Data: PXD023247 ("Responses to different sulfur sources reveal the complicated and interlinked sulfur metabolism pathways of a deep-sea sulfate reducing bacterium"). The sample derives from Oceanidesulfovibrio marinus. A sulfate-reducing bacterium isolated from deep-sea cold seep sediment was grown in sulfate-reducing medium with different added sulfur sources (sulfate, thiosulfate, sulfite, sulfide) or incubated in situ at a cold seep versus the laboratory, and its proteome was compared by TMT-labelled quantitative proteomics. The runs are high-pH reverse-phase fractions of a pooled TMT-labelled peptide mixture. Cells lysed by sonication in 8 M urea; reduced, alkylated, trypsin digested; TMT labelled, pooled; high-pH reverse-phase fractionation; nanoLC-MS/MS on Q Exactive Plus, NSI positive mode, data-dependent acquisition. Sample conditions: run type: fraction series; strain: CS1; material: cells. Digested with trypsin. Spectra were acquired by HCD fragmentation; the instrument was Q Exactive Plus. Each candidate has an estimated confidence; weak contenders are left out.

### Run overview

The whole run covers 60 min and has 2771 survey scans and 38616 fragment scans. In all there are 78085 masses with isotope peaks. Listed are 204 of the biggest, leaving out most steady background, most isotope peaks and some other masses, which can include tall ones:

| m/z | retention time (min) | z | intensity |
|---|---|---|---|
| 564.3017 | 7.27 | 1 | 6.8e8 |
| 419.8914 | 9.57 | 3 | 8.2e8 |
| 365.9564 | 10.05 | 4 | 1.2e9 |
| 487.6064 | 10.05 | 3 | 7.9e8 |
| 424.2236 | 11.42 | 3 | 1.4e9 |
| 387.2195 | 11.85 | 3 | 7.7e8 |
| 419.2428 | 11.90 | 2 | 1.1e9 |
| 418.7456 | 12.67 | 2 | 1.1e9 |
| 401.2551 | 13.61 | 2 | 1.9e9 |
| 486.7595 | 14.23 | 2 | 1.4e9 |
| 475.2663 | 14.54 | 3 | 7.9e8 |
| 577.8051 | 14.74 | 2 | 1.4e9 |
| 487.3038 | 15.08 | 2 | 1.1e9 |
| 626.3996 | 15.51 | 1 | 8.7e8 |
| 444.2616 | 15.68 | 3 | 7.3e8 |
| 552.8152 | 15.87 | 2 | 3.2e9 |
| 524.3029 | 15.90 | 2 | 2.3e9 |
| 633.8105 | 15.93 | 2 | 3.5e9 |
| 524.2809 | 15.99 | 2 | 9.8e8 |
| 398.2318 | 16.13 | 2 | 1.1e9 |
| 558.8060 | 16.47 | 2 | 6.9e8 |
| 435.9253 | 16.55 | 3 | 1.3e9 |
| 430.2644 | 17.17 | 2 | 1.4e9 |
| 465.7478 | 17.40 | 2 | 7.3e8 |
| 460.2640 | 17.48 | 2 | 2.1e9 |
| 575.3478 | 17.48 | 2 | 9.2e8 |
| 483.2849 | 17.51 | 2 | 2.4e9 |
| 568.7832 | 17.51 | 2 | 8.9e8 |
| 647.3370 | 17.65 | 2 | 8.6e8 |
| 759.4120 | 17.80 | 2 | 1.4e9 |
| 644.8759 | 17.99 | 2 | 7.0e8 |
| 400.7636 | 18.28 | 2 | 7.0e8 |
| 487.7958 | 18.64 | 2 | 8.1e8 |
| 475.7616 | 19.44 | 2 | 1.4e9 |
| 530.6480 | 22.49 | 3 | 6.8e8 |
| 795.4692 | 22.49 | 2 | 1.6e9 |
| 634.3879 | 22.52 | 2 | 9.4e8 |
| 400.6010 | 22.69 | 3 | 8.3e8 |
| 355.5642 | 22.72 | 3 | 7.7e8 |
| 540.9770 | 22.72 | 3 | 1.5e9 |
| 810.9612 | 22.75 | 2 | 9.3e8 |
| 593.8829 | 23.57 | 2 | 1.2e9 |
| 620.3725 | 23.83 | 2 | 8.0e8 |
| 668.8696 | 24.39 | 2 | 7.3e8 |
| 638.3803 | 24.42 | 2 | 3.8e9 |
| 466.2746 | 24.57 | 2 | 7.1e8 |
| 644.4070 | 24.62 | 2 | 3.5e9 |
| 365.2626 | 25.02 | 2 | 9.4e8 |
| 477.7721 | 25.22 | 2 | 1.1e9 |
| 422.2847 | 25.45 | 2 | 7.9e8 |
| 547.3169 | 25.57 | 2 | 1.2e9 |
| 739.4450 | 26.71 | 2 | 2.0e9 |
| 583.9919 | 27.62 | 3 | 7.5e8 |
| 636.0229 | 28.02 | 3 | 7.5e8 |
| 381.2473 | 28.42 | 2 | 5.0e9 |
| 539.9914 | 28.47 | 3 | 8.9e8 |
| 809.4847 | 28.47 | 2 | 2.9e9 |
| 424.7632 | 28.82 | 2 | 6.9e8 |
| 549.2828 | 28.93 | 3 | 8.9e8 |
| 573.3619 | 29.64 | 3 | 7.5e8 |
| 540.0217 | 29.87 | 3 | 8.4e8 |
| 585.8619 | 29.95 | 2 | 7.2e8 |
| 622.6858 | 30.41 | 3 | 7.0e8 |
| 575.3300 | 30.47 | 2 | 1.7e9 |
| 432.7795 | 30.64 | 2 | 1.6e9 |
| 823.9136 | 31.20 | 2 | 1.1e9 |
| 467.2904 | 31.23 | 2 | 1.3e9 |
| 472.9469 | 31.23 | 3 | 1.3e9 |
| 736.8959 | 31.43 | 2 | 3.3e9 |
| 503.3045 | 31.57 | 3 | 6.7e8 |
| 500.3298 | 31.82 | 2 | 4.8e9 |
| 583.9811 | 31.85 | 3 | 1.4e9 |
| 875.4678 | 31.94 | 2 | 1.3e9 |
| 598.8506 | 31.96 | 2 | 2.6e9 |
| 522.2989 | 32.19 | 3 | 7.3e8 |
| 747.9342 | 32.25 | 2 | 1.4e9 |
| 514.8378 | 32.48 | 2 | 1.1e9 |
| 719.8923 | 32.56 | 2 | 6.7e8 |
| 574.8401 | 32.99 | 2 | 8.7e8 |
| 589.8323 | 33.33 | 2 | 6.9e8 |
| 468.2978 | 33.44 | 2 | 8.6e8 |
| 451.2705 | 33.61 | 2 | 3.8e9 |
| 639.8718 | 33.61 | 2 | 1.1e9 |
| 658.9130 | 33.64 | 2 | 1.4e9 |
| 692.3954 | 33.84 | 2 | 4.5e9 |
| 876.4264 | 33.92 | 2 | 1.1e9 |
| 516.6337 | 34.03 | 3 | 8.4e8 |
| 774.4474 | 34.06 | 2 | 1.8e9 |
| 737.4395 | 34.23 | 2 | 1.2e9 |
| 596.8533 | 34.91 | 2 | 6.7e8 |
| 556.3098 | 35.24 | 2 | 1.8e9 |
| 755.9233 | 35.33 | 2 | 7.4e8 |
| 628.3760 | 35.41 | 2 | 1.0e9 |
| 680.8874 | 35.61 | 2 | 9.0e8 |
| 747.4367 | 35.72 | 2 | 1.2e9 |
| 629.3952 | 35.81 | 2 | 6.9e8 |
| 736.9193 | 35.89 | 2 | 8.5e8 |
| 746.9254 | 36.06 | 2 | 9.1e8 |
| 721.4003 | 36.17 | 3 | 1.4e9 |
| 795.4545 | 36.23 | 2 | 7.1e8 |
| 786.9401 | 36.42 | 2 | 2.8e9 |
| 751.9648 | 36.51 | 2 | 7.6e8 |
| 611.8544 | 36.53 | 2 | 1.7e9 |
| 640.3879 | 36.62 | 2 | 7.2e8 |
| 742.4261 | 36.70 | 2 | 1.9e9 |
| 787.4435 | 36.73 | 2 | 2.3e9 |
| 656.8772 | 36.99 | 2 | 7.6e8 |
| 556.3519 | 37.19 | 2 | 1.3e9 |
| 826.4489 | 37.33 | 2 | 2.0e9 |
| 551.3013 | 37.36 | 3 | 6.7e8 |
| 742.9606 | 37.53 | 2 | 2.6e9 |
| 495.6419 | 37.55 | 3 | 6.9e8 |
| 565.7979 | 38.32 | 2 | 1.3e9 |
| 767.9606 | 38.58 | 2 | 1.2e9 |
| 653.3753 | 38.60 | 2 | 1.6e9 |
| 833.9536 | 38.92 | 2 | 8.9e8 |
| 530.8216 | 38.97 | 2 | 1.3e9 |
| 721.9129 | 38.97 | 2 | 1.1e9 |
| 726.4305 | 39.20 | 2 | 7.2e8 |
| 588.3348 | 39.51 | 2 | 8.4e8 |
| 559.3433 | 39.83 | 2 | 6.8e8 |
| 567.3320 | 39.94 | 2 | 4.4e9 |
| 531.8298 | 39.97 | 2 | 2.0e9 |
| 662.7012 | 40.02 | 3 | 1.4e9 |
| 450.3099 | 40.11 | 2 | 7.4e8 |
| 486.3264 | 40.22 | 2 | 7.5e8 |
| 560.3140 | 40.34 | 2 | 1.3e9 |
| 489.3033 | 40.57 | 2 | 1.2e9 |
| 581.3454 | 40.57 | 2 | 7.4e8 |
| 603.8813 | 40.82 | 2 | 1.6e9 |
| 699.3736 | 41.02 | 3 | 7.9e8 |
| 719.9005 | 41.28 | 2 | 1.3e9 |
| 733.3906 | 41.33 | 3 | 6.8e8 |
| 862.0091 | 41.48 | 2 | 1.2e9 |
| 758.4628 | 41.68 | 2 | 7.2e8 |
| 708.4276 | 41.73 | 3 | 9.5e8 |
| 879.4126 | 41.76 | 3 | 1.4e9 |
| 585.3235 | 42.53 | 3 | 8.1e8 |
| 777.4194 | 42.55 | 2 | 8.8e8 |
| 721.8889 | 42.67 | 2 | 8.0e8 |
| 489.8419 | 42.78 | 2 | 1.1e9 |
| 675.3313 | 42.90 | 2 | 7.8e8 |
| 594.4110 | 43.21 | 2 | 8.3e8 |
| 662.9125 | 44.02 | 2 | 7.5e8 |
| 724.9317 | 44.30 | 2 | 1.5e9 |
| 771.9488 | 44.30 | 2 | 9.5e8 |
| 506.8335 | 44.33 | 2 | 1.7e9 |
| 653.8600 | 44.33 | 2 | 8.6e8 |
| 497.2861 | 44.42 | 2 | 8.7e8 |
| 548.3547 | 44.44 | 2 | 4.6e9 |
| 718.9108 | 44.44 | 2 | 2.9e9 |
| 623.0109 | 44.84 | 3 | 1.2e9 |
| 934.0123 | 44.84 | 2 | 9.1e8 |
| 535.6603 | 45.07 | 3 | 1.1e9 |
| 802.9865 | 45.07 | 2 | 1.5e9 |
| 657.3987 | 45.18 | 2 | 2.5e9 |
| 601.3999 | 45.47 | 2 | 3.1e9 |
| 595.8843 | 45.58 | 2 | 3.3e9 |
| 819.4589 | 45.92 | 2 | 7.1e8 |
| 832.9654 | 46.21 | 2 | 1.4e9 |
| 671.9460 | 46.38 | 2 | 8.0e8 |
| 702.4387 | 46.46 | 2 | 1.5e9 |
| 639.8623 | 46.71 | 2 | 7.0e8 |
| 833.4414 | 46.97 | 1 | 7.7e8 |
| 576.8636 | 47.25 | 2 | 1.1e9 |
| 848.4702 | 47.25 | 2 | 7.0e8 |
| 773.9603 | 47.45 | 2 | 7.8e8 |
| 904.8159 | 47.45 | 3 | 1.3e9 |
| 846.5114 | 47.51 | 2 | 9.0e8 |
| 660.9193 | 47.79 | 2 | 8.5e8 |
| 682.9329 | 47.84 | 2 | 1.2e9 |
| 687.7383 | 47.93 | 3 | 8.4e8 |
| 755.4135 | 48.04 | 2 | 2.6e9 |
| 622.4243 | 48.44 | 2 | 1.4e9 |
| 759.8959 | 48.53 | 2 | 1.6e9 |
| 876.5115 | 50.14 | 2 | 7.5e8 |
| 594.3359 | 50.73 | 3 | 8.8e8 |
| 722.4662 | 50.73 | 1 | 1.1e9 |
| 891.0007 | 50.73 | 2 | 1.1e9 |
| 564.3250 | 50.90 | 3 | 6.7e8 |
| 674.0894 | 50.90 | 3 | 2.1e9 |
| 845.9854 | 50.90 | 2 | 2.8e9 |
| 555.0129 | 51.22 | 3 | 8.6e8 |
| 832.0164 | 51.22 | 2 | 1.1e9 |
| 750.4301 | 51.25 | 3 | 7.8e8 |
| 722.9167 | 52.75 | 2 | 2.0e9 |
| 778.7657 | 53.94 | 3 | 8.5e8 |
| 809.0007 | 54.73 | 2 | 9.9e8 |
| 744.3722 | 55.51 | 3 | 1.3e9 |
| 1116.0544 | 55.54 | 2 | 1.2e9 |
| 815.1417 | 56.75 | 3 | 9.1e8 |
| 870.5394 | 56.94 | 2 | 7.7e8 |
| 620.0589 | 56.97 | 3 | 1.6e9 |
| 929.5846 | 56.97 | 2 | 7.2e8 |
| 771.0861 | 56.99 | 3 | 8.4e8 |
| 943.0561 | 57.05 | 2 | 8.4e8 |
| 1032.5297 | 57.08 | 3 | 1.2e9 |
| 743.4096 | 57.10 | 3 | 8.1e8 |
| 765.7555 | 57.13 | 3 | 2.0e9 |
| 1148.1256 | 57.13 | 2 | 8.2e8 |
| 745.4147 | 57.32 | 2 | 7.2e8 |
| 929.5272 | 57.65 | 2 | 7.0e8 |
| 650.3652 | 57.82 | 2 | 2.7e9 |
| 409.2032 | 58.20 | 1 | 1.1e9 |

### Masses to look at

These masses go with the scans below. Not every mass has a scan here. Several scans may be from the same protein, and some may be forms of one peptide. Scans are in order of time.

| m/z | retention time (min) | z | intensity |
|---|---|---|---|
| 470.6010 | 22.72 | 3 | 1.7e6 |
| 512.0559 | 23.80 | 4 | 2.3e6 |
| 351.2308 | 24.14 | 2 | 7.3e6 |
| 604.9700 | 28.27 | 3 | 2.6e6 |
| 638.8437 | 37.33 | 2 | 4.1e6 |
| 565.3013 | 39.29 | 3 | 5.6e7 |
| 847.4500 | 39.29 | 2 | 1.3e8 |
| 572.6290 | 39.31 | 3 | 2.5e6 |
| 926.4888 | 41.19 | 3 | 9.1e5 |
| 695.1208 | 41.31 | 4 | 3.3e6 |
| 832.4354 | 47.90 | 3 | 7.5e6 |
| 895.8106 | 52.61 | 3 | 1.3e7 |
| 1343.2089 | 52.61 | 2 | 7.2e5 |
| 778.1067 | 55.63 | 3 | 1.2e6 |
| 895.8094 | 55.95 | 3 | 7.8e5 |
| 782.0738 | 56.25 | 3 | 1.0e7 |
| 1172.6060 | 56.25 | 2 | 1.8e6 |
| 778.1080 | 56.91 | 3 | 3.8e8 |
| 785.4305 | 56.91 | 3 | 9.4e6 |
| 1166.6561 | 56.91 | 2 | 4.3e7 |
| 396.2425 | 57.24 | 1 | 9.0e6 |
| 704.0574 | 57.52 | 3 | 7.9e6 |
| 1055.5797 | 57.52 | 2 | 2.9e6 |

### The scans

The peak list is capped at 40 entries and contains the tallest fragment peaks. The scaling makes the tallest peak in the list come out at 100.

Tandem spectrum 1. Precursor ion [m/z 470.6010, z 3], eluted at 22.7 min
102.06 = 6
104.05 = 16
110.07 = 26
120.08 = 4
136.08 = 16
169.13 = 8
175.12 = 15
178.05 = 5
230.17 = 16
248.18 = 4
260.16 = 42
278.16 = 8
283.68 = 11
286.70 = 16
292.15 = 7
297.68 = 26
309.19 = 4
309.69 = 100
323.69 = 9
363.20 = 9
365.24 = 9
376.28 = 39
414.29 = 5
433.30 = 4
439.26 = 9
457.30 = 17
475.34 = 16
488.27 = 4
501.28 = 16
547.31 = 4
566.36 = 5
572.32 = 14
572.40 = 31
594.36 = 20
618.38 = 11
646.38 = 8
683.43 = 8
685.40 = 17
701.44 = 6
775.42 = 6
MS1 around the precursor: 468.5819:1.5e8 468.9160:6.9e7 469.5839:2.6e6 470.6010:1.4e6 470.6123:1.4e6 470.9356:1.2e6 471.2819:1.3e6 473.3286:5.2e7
Rank 1: [+229.1629]-INHMLAPTQR (99%)
Ions assigned:
104.05 → imm(M)
110.07 → imm(H)
175.12 → y1
230.17 → intact tag
297.68 → b3 2+
363.20 → b4 2+
457.30 → b2
501.28 → y4
566.36 → a3
572.32 → y5
594.36 → b3
685.40 → y6

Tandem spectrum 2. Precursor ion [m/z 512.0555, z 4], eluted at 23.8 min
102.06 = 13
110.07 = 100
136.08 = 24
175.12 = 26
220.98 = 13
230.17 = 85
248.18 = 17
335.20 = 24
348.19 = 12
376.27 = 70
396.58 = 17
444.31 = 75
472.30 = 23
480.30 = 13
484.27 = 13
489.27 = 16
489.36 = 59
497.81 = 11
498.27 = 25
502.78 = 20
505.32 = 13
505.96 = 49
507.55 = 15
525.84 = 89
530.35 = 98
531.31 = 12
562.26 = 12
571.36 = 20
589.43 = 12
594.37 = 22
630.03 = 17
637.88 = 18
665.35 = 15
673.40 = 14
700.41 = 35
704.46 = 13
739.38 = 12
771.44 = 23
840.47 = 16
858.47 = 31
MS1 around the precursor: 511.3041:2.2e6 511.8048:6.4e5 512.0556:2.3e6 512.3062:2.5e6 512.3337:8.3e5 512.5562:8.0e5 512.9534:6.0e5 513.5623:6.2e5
Rank 1: [+229.1629]-EIVEASHYK[+229.1629]PGK[+229.1629] (99%)
Ions assigned:
102.06 → imm(E)
110.07 → imm(H)
136.08 → imm(Y)
230.17 → intact tag
376.27 → y1
396.58 → y6 3+
444.31 → y4 2+
472.30 → b2
489.27 → b7-H2O 2+
498.27 → b7 2+
505.96 → b9 3+
507.55 → precursor-H2O 4+
525.84 → y5 2+
530.35 → y3
571.36 → b3
594.37 → y6 2+
637.88 → y7 2+
673.40 → y8 2+
700.41 → b4
771.44 → b5
840.47 → b6-H2O
858.47 → b6

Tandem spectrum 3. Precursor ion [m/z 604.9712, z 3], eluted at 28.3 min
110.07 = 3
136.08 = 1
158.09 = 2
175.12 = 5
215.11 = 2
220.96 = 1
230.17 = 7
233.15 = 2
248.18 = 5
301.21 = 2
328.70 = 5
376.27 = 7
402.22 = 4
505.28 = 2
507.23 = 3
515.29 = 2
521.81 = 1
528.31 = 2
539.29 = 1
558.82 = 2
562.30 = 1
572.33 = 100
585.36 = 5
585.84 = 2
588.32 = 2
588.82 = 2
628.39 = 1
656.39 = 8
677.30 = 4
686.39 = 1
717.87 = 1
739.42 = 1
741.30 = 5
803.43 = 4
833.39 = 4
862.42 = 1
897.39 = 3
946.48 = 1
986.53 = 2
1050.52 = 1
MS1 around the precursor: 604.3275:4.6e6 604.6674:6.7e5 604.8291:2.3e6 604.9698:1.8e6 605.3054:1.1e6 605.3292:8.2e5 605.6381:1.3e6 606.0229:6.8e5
Rank 1: [+229.1629]-LGANAM[+15.9949]LGVSM[+15.9949]ATC[+57.0215]R (99%)
Ions assigned:
158.09 → y1-NH3
175.12 → y1
230.17 → intact tag
507.23 → y4
585.36 → b4
628.39 → a5
656.39 → b5
677.30 → y6-CH4SO
739.42 → b6-CH4SO
741.30 → y6
803.43 → b6
833.39 → y8-CH4SO
897.39 → y8
946.48 → y9-CH4SO

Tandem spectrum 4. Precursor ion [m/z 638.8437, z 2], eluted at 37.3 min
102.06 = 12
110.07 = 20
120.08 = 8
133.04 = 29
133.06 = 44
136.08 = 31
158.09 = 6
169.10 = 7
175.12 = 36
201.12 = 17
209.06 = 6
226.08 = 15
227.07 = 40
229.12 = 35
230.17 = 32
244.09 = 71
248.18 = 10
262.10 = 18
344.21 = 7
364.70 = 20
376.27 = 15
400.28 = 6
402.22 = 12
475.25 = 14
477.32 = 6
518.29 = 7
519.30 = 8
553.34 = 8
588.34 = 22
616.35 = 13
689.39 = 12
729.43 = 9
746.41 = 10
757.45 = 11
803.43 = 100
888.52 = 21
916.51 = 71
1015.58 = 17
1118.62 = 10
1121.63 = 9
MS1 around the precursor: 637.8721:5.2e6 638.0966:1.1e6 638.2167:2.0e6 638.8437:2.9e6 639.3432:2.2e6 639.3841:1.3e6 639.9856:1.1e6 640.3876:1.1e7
Rank 1: [+229.1629]-NMLTGGIVEN (99%)
Ions assigned:
102.06 → imm(E)
133.06 → y1
201.12 → int(VE-CO)
229.12 → int(VE)
230.17 → intact tag
244.09 → y2-H2O
262.10 → y2
344.21 → b1
475.25 → b2
588.34 → b3
689.39 → b4
746.41 → b5
803.43 → b6
888.52 → a7
916.51 → b7
1015.58 → b8

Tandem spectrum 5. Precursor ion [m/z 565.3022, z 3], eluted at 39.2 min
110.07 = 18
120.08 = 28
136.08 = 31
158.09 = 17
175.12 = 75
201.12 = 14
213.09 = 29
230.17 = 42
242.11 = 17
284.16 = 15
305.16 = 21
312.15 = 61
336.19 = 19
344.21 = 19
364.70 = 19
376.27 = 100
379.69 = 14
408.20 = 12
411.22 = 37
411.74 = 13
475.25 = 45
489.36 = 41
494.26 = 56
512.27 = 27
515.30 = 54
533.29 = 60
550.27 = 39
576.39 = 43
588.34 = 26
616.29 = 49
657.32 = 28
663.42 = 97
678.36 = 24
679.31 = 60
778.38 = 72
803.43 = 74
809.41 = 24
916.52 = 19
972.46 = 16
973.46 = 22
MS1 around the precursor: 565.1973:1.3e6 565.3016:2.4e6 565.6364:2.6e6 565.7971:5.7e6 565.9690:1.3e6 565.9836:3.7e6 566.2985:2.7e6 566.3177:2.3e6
Compared with scan 4, this peptide measures about 417.21 Da heavier. Recurring here: scan 4's b1, b2, b3, b6 and b7. Moved by the same mass: that scan's y1 to 550.27 (y4 here), y2 to 679.31 (y5 here).
Rank 1: [+229.1629]-NMLTGGIVENNFR (99%)
Ions assigned:
120.08 → imm(F)
158.09 → y1-NH3
175.12 → y1
230.17 → intact tag
305.16 → y2-NH3
344.21 → b1
475.25 → b2
550.27 → y4
588.34 → b3
679.31 → y5
778.38 → y6
803.43 → b6
916.52 → b7
Looks chimeric with: [+229.1629]-GLDYMFR (2+), giving b3 515.30, y4 616.29, b4 678.36, b5 809.41

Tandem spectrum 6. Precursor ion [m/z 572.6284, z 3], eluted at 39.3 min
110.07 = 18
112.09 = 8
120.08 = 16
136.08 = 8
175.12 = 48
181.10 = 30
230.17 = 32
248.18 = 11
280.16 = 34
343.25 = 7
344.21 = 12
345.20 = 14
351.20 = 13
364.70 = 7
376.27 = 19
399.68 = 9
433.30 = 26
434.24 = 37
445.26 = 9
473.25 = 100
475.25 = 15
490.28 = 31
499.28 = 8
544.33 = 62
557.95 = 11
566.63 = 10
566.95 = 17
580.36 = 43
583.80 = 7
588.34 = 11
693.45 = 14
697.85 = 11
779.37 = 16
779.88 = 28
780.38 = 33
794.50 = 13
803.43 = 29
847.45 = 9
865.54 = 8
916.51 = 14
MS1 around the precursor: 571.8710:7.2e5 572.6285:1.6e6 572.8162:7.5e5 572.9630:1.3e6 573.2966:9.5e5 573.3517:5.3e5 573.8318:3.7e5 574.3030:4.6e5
Against scan 5, this peptide measures about 21.98 Da heavier. Shared peaks include scan 5's b1, b2, b3, b6, b7 and y1.
Rank 1: [+229.1629]-NMLTGGIVENNFR with a sodium ion in place of a proton (+21.982 Da) (unlocalised) (90%)
Ions assigned:
112.09 → imm(R-NH3)
120.08 → imm(F)
175.12 → y1
230.17 → intact tag
344.21 → b1
475.25 → b2
566.63 → precursor-H2O 3+
566.95 → precursor-NH3 3+
588.34 → b3
803.43 → b6
916.51 → b7

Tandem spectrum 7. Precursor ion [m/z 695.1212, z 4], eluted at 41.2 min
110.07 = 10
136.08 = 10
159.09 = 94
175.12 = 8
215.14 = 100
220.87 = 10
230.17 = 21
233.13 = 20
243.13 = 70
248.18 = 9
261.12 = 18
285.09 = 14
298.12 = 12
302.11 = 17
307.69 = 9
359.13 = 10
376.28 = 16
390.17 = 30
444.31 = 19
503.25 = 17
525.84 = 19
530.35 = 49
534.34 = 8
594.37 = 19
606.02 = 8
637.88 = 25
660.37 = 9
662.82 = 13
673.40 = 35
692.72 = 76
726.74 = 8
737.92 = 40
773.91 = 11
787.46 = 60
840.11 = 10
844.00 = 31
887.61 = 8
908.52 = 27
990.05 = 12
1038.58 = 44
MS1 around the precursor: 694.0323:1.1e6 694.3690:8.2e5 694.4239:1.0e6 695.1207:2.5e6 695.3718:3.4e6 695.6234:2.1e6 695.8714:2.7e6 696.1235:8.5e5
Against scan 2, this peptide measures about 732.26 Da heavier. Recurring here: that scan's y1, y3, y4 2+, y5 2+, y6 2+, y7 2+ and y8 2+.
Rank 1: IEWDGTPYEIVEASHYK[+229.1629]PGK[+229.1629] (99%)
Ions assigned:
110.07 → imm(H)
136.08 → imm(Y)
159.09 → imm(W)
215.14 → a2
230.17 → intact tag
233.13 → int(PY-CO)
243.13 → b2
261.12 → int(PY)
302.11 → int(WD)
359.13 → int(WDG)
376.28 → y1
390.17 → int(PYE)
444.31 → y4 2+
503.25 → int(PYEI)
525.84 → y5 2+
530.35 → y3
594.37 → y6 2+
606.02 → y12 3+
637.88 → y7 2+
660.37 → y13 3+
673.40 → y8 2+
692.72 → y14 3+
737.92 → y9 2+
787.46 → y10 2+
844.00 → y11 2+
887.61 → y4
908.52 → y12 2+
990.05 → y13 2+
1038.58 → y14 2+

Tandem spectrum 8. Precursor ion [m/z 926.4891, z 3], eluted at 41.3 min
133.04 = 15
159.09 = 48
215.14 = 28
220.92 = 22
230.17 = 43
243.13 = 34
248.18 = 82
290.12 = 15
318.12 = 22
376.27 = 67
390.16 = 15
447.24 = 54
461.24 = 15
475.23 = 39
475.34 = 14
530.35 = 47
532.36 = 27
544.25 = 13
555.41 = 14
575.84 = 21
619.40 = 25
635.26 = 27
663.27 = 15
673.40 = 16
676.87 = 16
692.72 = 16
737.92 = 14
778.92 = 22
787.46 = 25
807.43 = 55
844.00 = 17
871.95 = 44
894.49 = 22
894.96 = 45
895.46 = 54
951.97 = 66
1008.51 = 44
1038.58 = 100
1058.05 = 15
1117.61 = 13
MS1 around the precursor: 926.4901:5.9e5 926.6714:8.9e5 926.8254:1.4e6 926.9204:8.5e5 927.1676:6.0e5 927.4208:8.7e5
The same neutral mass as scan 7, in a different charge state and at about the same time. Shared peaks include that scan's b2, y1, y3, y8 2+, y9 2+, y10 2+, y11 2+ and y14 2+.
Rank 1: IEWDGTPYEIVEASHYK[+229.1629]PGK[+229.1629] (90%)
Ions assigned:
159.09 → imm(W)
215.14 → a2
230.17 → intact tag
243.13 → b2
376.27 → y1
390.16 → int(PYE)
530.35 → y3
673.40 → y8 2+
737.92 → y9 2+
787.46 → y10 2+
844.00 → y11 2+
1038.58 → y14 2+
1117.61 → y16 2+

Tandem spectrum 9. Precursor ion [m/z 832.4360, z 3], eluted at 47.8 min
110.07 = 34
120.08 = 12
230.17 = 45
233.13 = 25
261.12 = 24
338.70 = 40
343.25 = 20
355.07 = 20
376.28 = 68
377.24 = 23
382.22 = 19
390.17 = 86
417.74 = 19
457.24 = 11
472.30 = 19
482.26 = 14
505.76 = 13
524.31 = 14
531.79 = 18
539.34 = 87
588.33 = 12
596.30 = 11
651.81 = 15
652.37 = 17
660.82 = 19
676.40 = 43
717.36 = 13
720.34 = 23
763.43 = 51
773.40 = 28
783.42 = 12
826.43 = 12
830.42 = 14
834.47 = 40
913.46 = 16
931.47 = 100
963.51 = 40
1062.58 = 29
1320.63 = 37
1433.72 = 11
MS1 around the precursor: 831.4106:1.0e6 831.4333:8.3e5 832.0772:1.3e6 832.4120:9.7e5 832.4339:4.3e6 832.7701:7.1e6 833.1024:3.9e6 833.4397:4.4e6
Rank 1: [+229.1629]-IEWDGTPYEIVEASHYK[+229.1629] (99%)
Ions assigned:
110.07 → imm(H)
230.17 → intact tag
233.13 → int(PY-CO)
261.12 → int(PY)
338.70 → y3 2+
343.25 → b1
376.28 → y1
382.22 → y4 2+
390.17 → int(PYE)
417.74 → y5 2+
472.30 → b2
482.26 → y6 2+
531.79 → y7 2+
539.34 → y2
588.33 → y8 2+
676.40 → y3
763.43 → y4
773.40 → b4
826.43 → precursor-H2O 3+
830.42 → b5
834.47 → y5
913.46 → b6-H2O
931.47 → b6
963.51 → y6
1062.58 → y7
1320.63 → b9
1433.72 → b10

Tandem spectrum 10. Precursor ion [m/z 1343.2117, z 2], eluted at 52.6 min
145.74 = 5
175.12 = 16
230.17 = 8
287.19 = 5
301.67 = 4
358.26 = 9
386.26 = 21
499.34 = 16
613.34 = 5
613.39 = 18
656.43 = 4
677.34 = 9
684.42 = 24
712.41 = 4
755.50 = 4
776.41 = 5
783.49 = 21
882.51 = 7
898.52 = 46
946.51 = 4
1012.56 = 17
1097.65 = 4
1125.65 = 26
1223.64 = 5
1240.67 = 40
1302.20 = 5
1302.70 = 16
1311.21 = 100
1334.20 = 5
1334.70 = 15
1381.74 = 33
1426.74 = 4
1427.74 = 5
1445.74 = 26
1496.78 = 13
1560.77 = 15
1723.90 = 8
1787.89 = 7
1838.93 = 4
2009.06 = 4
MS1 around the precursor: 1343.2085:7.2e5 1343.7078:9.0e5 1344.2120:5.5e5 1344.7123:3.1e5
Rank 1: [+229.1629]-GVLNAVDNIN[+0.9840]GEIAEAVVGM[+15.9949]NAIR (99%)
Ions assigned:
175.12 → y1
230.17 → intact tag
287.19 → b1
358.26 → a2
386.26 → b2
499.34 → b3
613.34 → y6-CH4SO
613.39 → b4
656.43 → a5
677.34 → y6
684.42 → b5
712.41 → y7-CH4SO
755.50 → a6
776.41 → y7
783.49 → b6
882.51 → y9-CH4SO
898.52 → b7
946.51 → y9
1012.56 → b8
1097.65 → a9
1125.65 → b9
1223.64 → b10-NH3
1240.67 → b10
1311.21 → precursor-CH4SO 2+
1334.20 → precursor-H2O 2+
1334.70 → precursor-NH3 2+
1381.74 → y14-CH4SO
1426.74 → b12
1427.74 → y14-H2O
1445.74 → y14
1496.78 → y15-CH4SO
1560.77 → y15
1723.90 → y17-CH4SO
1787.89 → y17
1838.93 → y18-CH4SO
2009.06 → b18

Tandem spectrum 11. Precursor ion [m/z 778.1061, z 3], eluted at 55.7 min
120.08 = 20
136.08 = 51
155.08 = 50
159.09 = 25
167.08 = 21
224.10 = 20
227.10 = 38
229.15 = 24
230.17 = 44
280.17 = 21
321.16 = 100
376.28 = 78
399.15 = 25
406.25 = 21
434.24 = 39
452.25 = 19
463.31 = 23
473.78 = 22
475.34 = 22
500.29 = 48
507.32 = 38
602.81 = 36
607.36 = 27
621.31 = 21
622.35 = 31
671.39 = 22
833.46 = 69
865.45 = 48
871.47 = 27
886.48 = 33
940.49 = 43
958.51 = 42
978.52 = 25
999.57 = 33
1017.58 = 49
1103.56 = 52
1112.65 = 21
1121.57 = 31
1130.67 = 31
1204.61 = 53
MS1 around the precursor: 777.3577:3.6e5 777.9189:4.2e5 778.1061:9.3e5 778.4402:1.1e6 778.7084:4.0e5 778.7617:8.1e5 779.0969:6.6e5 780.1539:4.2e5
Rank 1: [+229.1629]-QVSLDNLLIELDGTESK[+229.1629] (90%)
Ions assigned:
230.17 → intact tag
376.28 → y1
463.31 → y2
865.45 → y6
886.48 → b6
978.52 → y7
999.57 → b7
1112.65 → b8

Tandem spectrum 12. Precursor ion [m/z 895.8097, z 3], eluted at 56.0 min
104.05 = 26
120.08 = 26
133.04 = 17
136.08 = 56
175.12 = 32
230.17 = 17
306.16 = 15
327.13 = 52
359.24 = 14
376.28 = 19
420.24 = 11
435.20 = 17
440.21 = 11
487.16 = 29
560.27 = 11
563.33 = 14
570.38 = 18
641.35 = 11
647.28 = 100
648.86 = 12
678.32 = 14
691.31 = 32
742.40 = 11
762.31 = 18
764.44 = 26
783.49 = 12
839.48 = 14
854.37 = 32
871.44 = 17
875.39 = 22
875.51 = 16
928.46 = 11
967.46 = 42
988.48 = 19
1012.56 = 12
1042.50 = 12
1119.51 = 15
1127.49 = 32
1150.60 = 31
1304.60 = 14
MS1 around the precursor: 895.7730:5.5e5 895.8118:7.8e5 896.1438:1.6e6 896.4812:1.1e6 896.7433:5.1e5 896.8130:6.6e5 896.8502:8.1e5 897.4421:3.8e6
The same neutral mass as scan 10, at another charge, but 3 min later. A modification may sit on another residue here, which would move the fragments between the two sites. Shared peaks include that scan's b6, b8 and y1.
Rank 1: [+229.1629]-GVLNAVDNINGEIAEAVVGM[+15.9949]N[+0.9840]AIR (80%)
Ions assigned:
104.05 → imm(M)
175.12 → y1
230.17 → intact tag
359.24 → y3
678.32 → y6
783.49 → b6
1012.56 → b8

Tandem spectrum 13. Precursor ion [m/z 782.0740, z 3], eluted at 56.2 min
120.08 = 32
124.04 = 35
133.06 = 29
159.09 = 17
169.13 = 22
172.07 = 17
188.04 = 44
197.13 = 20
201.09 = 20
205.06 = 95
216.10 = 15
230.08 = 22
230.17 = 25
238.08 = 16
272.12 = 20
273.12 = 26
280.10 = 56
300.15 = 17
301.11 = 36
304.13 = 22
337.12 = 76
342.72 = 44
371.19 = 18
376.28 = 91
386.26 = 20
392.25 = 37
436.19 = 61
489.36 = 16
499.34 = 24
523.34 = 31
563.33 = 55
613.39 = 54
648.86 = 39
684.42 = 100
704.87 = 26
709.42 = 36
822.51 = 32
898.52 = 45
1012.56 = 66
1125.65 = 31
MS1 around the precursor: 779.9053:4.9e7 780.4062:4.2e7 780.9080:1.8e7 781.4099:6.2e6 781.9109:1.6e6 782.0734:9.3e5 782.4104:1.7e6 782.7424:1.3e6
Relative to scan 10, this peptide measures about 341.21 Da lighter. Shared peaks include scan 10's b2, b3, b4, b5, b7, b8 and b9.
Rank 1: [+229.1629]-GVLNAVDNINGEIAEAVVGM[+15.9949]N (99%)
Ions assigned:
133.06 → y1
216.10 → y2-CH4SO
230.17 → intact tag
272.12 → int(AEA)
273.12 → y3-CH4SO
280.10 → y2
300.15 → int(GEI)
301.11 → int(NGE)
304.13 → int(VGM[+15.9949])
337.12 → y3
371.19 → int(GEIA)
386.26 → b2
436.19 → y4
499.34 → b3
613.39 → b4
684.42 → b5
898.52 → b7
1012.56 → b8
1125.65 → b9

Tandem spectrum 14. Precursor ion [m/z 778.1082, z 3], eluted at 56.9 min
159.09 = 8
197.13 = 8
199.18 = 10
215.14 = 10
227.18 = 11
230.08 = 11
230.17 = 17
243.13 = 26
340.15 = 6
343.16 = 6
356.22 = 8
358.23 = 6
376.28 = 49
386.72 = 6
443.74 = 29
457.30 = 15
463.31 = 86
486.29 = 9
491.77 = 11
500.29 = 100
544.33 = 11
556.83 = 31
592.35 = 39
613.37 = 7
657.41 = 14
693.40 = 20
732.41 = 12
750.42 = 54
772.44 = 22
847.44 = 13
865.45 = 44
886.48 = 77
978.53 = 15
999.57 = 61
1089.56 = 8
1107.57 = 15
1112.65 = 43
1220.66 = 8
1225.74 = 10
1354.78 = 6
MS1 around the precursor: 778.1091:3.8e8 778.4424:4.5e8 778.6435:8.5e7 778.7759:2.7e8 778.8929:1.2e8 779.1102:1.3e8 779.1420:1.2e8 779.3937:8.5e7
The same precursor as scan 11. Shared peaks include scan 11's b6, b7, b8, y1, y2, y6 and y7.
Rank 1: [+229.1629]-QVSLDNLLIELDGTESK[+229.1629] (99%)
Ions assigned:
199.18 → int(LL-CO)
215.14 → int(IE-CO)
227.18 → int(LL)
230.08 → int(DN)
230.17 → intact tag
243.13 → int(IE)
343.16 → int(LDN)
356.22 → int(LIE)
358.23 → b1
376.28 → y1
457.30 → b2
463.31 → y2
544.33 → b3
592.35 → y3
657.41 → b4
693.40 → y4
732.41 → y5-H2O
750.42 → y5
772.44 → b5
847.44 → y6-H2O
865.45 → y6
886.48 → b6
978.53 → y7
999.57 → b7
1089.56 → y8-H2O
1107.57 → y8
1112.65 → b8
1220.66 → y9
1225.74 → b9
1354.78 → b10

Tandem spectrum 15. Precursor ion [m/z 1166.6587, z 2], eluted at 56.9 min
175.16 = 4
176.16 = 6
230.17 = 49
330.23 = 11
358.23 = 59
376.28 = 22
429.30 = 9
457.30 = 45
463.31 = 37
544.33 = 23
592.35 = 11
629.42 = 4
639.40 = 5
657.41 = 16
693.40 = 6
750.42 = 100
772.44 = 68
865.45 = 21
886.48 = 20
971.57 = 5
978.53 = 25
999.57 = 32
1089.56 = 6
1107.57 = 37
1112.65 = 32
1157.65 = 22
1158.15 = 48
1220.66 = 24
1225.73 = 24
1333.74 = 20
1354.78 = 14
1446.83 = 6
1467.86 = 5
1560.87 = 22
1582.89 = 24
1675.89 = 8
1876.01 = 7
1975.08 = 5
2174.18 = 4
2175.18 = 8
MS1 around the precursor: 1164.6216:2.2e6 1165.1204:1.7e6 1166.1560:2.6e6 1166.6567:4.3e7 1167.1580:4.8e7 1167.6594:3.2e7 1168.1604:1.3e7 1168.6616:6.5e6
Same neutral mass as scan 14, in a different charge state and at about the same time. Shared peaks include that scan's y2, y3, y4, y5, y6, y7, y8 and y9.
Rank 1: [+229.1629]-QVSLDNLLIELDGTESK[+229.1629] (99%)
Ions assigned:
230.17 → intact tag
330.23 → a1
358.23 → b1
376.28 → y1
429.30 → a2
457.30 → b2
463.31 → y2
544.33 → b3
592.35 → y3
629.42 → a4
639.40 → b4-H2O
657.41 → b4
693.40 → y4
750.42 → y5
772.44 → b5
865.45 → y6
886.48 → b6
971.57 → a7
978.53 → y7
999.57 → b7
1089.56 → y8-H2O
1107.57 → y8
1112.65 → b8
1157.65 → precursor-H2O 2+
1158.15 → precursor-NH3 2+
1220.66 → y9
1225.73 → b9
1333.74 → y10
1354.78 → b10
1446.83 → y11
1467.86 → b11
1560.87 → y12
1582.89 → b12
1675.89 → y13
1876.01 → y15
1975.08 → y16

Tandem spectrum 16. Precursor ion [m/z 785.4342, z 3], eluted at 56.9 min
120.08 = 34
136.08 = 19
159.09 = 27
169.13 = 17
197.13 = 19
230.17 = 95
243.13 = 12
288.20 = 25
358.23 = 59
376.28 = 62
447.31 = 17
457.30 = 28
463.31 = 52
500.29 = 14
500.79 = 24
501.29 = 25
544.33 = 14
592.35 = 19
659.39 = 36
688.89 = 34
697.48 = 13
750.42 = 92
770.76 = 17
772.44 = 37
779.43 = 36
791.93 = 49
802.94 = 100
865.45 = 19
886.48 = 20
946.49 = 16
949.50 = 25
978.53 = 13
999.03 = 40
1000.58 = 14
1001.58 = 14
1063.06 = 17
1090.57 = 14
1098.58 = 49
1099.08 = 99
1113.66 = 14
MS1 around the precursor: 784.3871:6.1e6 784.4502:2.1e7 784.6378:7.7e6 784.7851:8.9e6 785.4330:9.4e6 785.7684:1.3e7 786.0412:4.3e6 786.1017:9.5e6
Compared with scan 15, the neutral mass is about 21.98 Da heavier. The peaks in common include that scan's b5, b6, y1, y2, y3, y5, y6 and y7.
Rank 1: [+229.1629]-QVSLDNLLIELDGTESK[+229.1629], carrying a sodium ion in place of a proton (+21.982 Da) at an undetermined site (90%)
Ions assigned:
230.17 → intact tag
358.23 → b1
376.28 → y1
457.30 → b2
463.31 → y2
544.33 → b3
592.35 → y3
750.42 → y5
772.44 → b5
779.43 → precursor-H2O 3+
791.93 → y12 2+
865.45 → y6
886.48 → b6
949.50 → y15 2+
978.53 → y7
999.03 → y16 2+

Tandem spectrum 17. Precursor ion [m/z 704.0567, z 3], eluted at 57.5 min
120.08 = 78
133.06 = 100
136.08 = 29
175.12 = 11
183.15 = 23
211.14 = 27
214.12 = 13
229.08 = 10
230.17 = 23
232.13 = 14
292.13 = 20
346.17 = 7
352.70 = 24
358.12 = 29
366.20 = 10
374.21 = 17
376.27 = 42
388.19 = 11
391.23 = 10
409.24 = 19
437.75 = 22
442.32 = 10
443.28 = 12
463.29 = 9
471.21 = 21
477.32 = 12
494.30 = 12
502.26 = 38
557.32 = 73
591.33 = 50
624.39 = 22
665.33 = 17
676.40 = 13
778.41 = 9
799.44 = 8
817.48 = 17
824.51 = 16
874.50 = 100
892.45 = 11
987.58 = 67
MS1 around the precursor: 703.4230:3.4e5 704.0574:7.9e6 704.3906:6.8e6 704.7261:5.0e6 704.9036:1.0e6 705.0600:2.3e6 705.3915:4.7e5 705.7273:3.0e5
Rank 1: [+229.1629]-AAANFLGLPLYQYLGGVN (90%)
Ions assigned:
120.08 → imm(F)
133.06 → y1
136.08 → imm(Y)
183.15 → int(LP-CO)
211.14 → int(LP)
214.12 → y2-H2O
230.17 → intact tag
232.13 → y2
292.13 → int(YQ)
346.17 → y4
374.21 → int(PLY)
443.28 → b3
502.26 → int(PLYQ)
557.32 → b4
665.33 → int(PLYQY)
778.41 → int(PLYQYL)
817.48 → b6
874.50 → b7
987.58 → b8

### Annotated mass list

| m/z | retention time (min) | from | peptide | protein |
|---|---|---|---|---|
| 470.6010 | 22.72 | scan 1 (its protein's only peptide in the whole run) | [+229.1629]-INHMLAPTQR | Extracellular solute-binding protein (A0ABX6NDN7) (rests on one peptide) |
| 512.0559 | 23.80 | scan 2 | [+229.1629]-EIVEASHYK[+229.1629]PGK[+229.1629] | efp |
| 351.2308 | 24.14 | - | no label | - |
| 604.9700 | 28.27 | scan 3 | [+229.1629]-LGANAM[+15.9949]LGVSM[+15.9949]ATC[+57.0215]R | eno |
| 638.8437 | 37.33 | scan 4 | [+229.1629]-NMLTGGIVEN | efp |
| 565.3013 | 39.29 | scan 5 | [+229.1629]-NMLTGGIVENNFR | efp |
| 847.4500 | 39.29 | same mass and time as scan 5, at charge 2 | [+229.1629]-NMLTGGIVENNFR | efp |
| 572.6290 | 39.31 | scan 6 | [+229.1629]-NMLTGGIVENNFR and a sodium ion in place of a proton (+21.982 Da), position not fixed by the fragments | efp |
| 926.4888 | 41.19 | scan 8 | IEWDGTPYEIVEASHYK[+229.1629]PGK[+229.1629] | efp |
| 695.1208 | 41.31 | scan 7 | IEWDGTPYEIVEASHYK[+229.1629]PGK[+229.1629] | efp |
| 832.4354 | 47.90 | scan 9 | [+229.1629]-IEWDGTPYEIVEASHYK[+229.1629] | efp |
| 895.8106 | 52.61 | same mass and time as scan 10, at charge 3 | [+229.1629]-GVLNAVDNIN[+0.9840]GEIAEAVVGM[+15.9949]NAIR | eno |
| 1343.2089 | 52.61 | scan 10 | [+229.1629]-GVLNAVDNIN[+0.9840]GEIAEAVVGM[+15.9949]NAIR | eno |
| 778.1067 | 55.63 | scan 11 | [+229.1629]-QVSLDNLLIELDGTESK[+229.1629] | eno |
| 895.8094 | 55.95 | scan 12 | [+229.1629]-GVLNAVDNINGEIAEAVVGM[+15.9949]N[+0.9840]AIR (uncertain) | eno, if the peptide is right |
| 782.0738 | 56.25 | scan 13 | [+229.1629]-GVLNAVDNINGEIAEAVVGM[+15.9949]N | eno |
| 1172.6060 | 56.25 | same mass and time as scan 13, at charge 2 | [+229.1629]-GVLNAVDNINGEIAEAVVGM[+15.9949]N | eno |
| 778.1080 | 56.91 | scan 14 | [+229.1629]-QVSLDNLLIELDGTESK[+229.1629] | eno |
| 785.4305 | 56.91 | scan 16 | [+229.1629]-QVSLDNLLIELDGTESK[+229.1629] + a sodium ion in place of a proton (+21.982 Da) (site open) | eno |
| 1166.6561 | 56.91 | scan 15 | [+229.1629]-QVSLDNLLIELDGTESK[+229.1629] | eno |
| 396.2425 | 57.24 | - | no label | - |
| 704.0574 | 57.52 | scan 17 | [+229.1629]-AAANFLGLPLYQYLGGVN | eno |
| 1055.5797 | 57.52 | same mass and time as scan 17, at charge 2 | [+229.1629]-AAANFLGLPLYQYLGGVN | eno |

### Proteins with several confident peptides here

- Scans 2, 4, 5, 6, 7, 8 and 9: 5 peptides of Elongation factor P (efp, A0A6P1ZJR4). These scans cover residues 13-32 and 43-55 of its 188 residues.
- Scans 3, 10, 11, 13, 14, 15, 16 and 17: 5 peptides of Enolase (eno, A0A6P1ZJP1). These scans cover residues 63-103 and 106-138 of its 436 residues. Scan 12 may belong here too.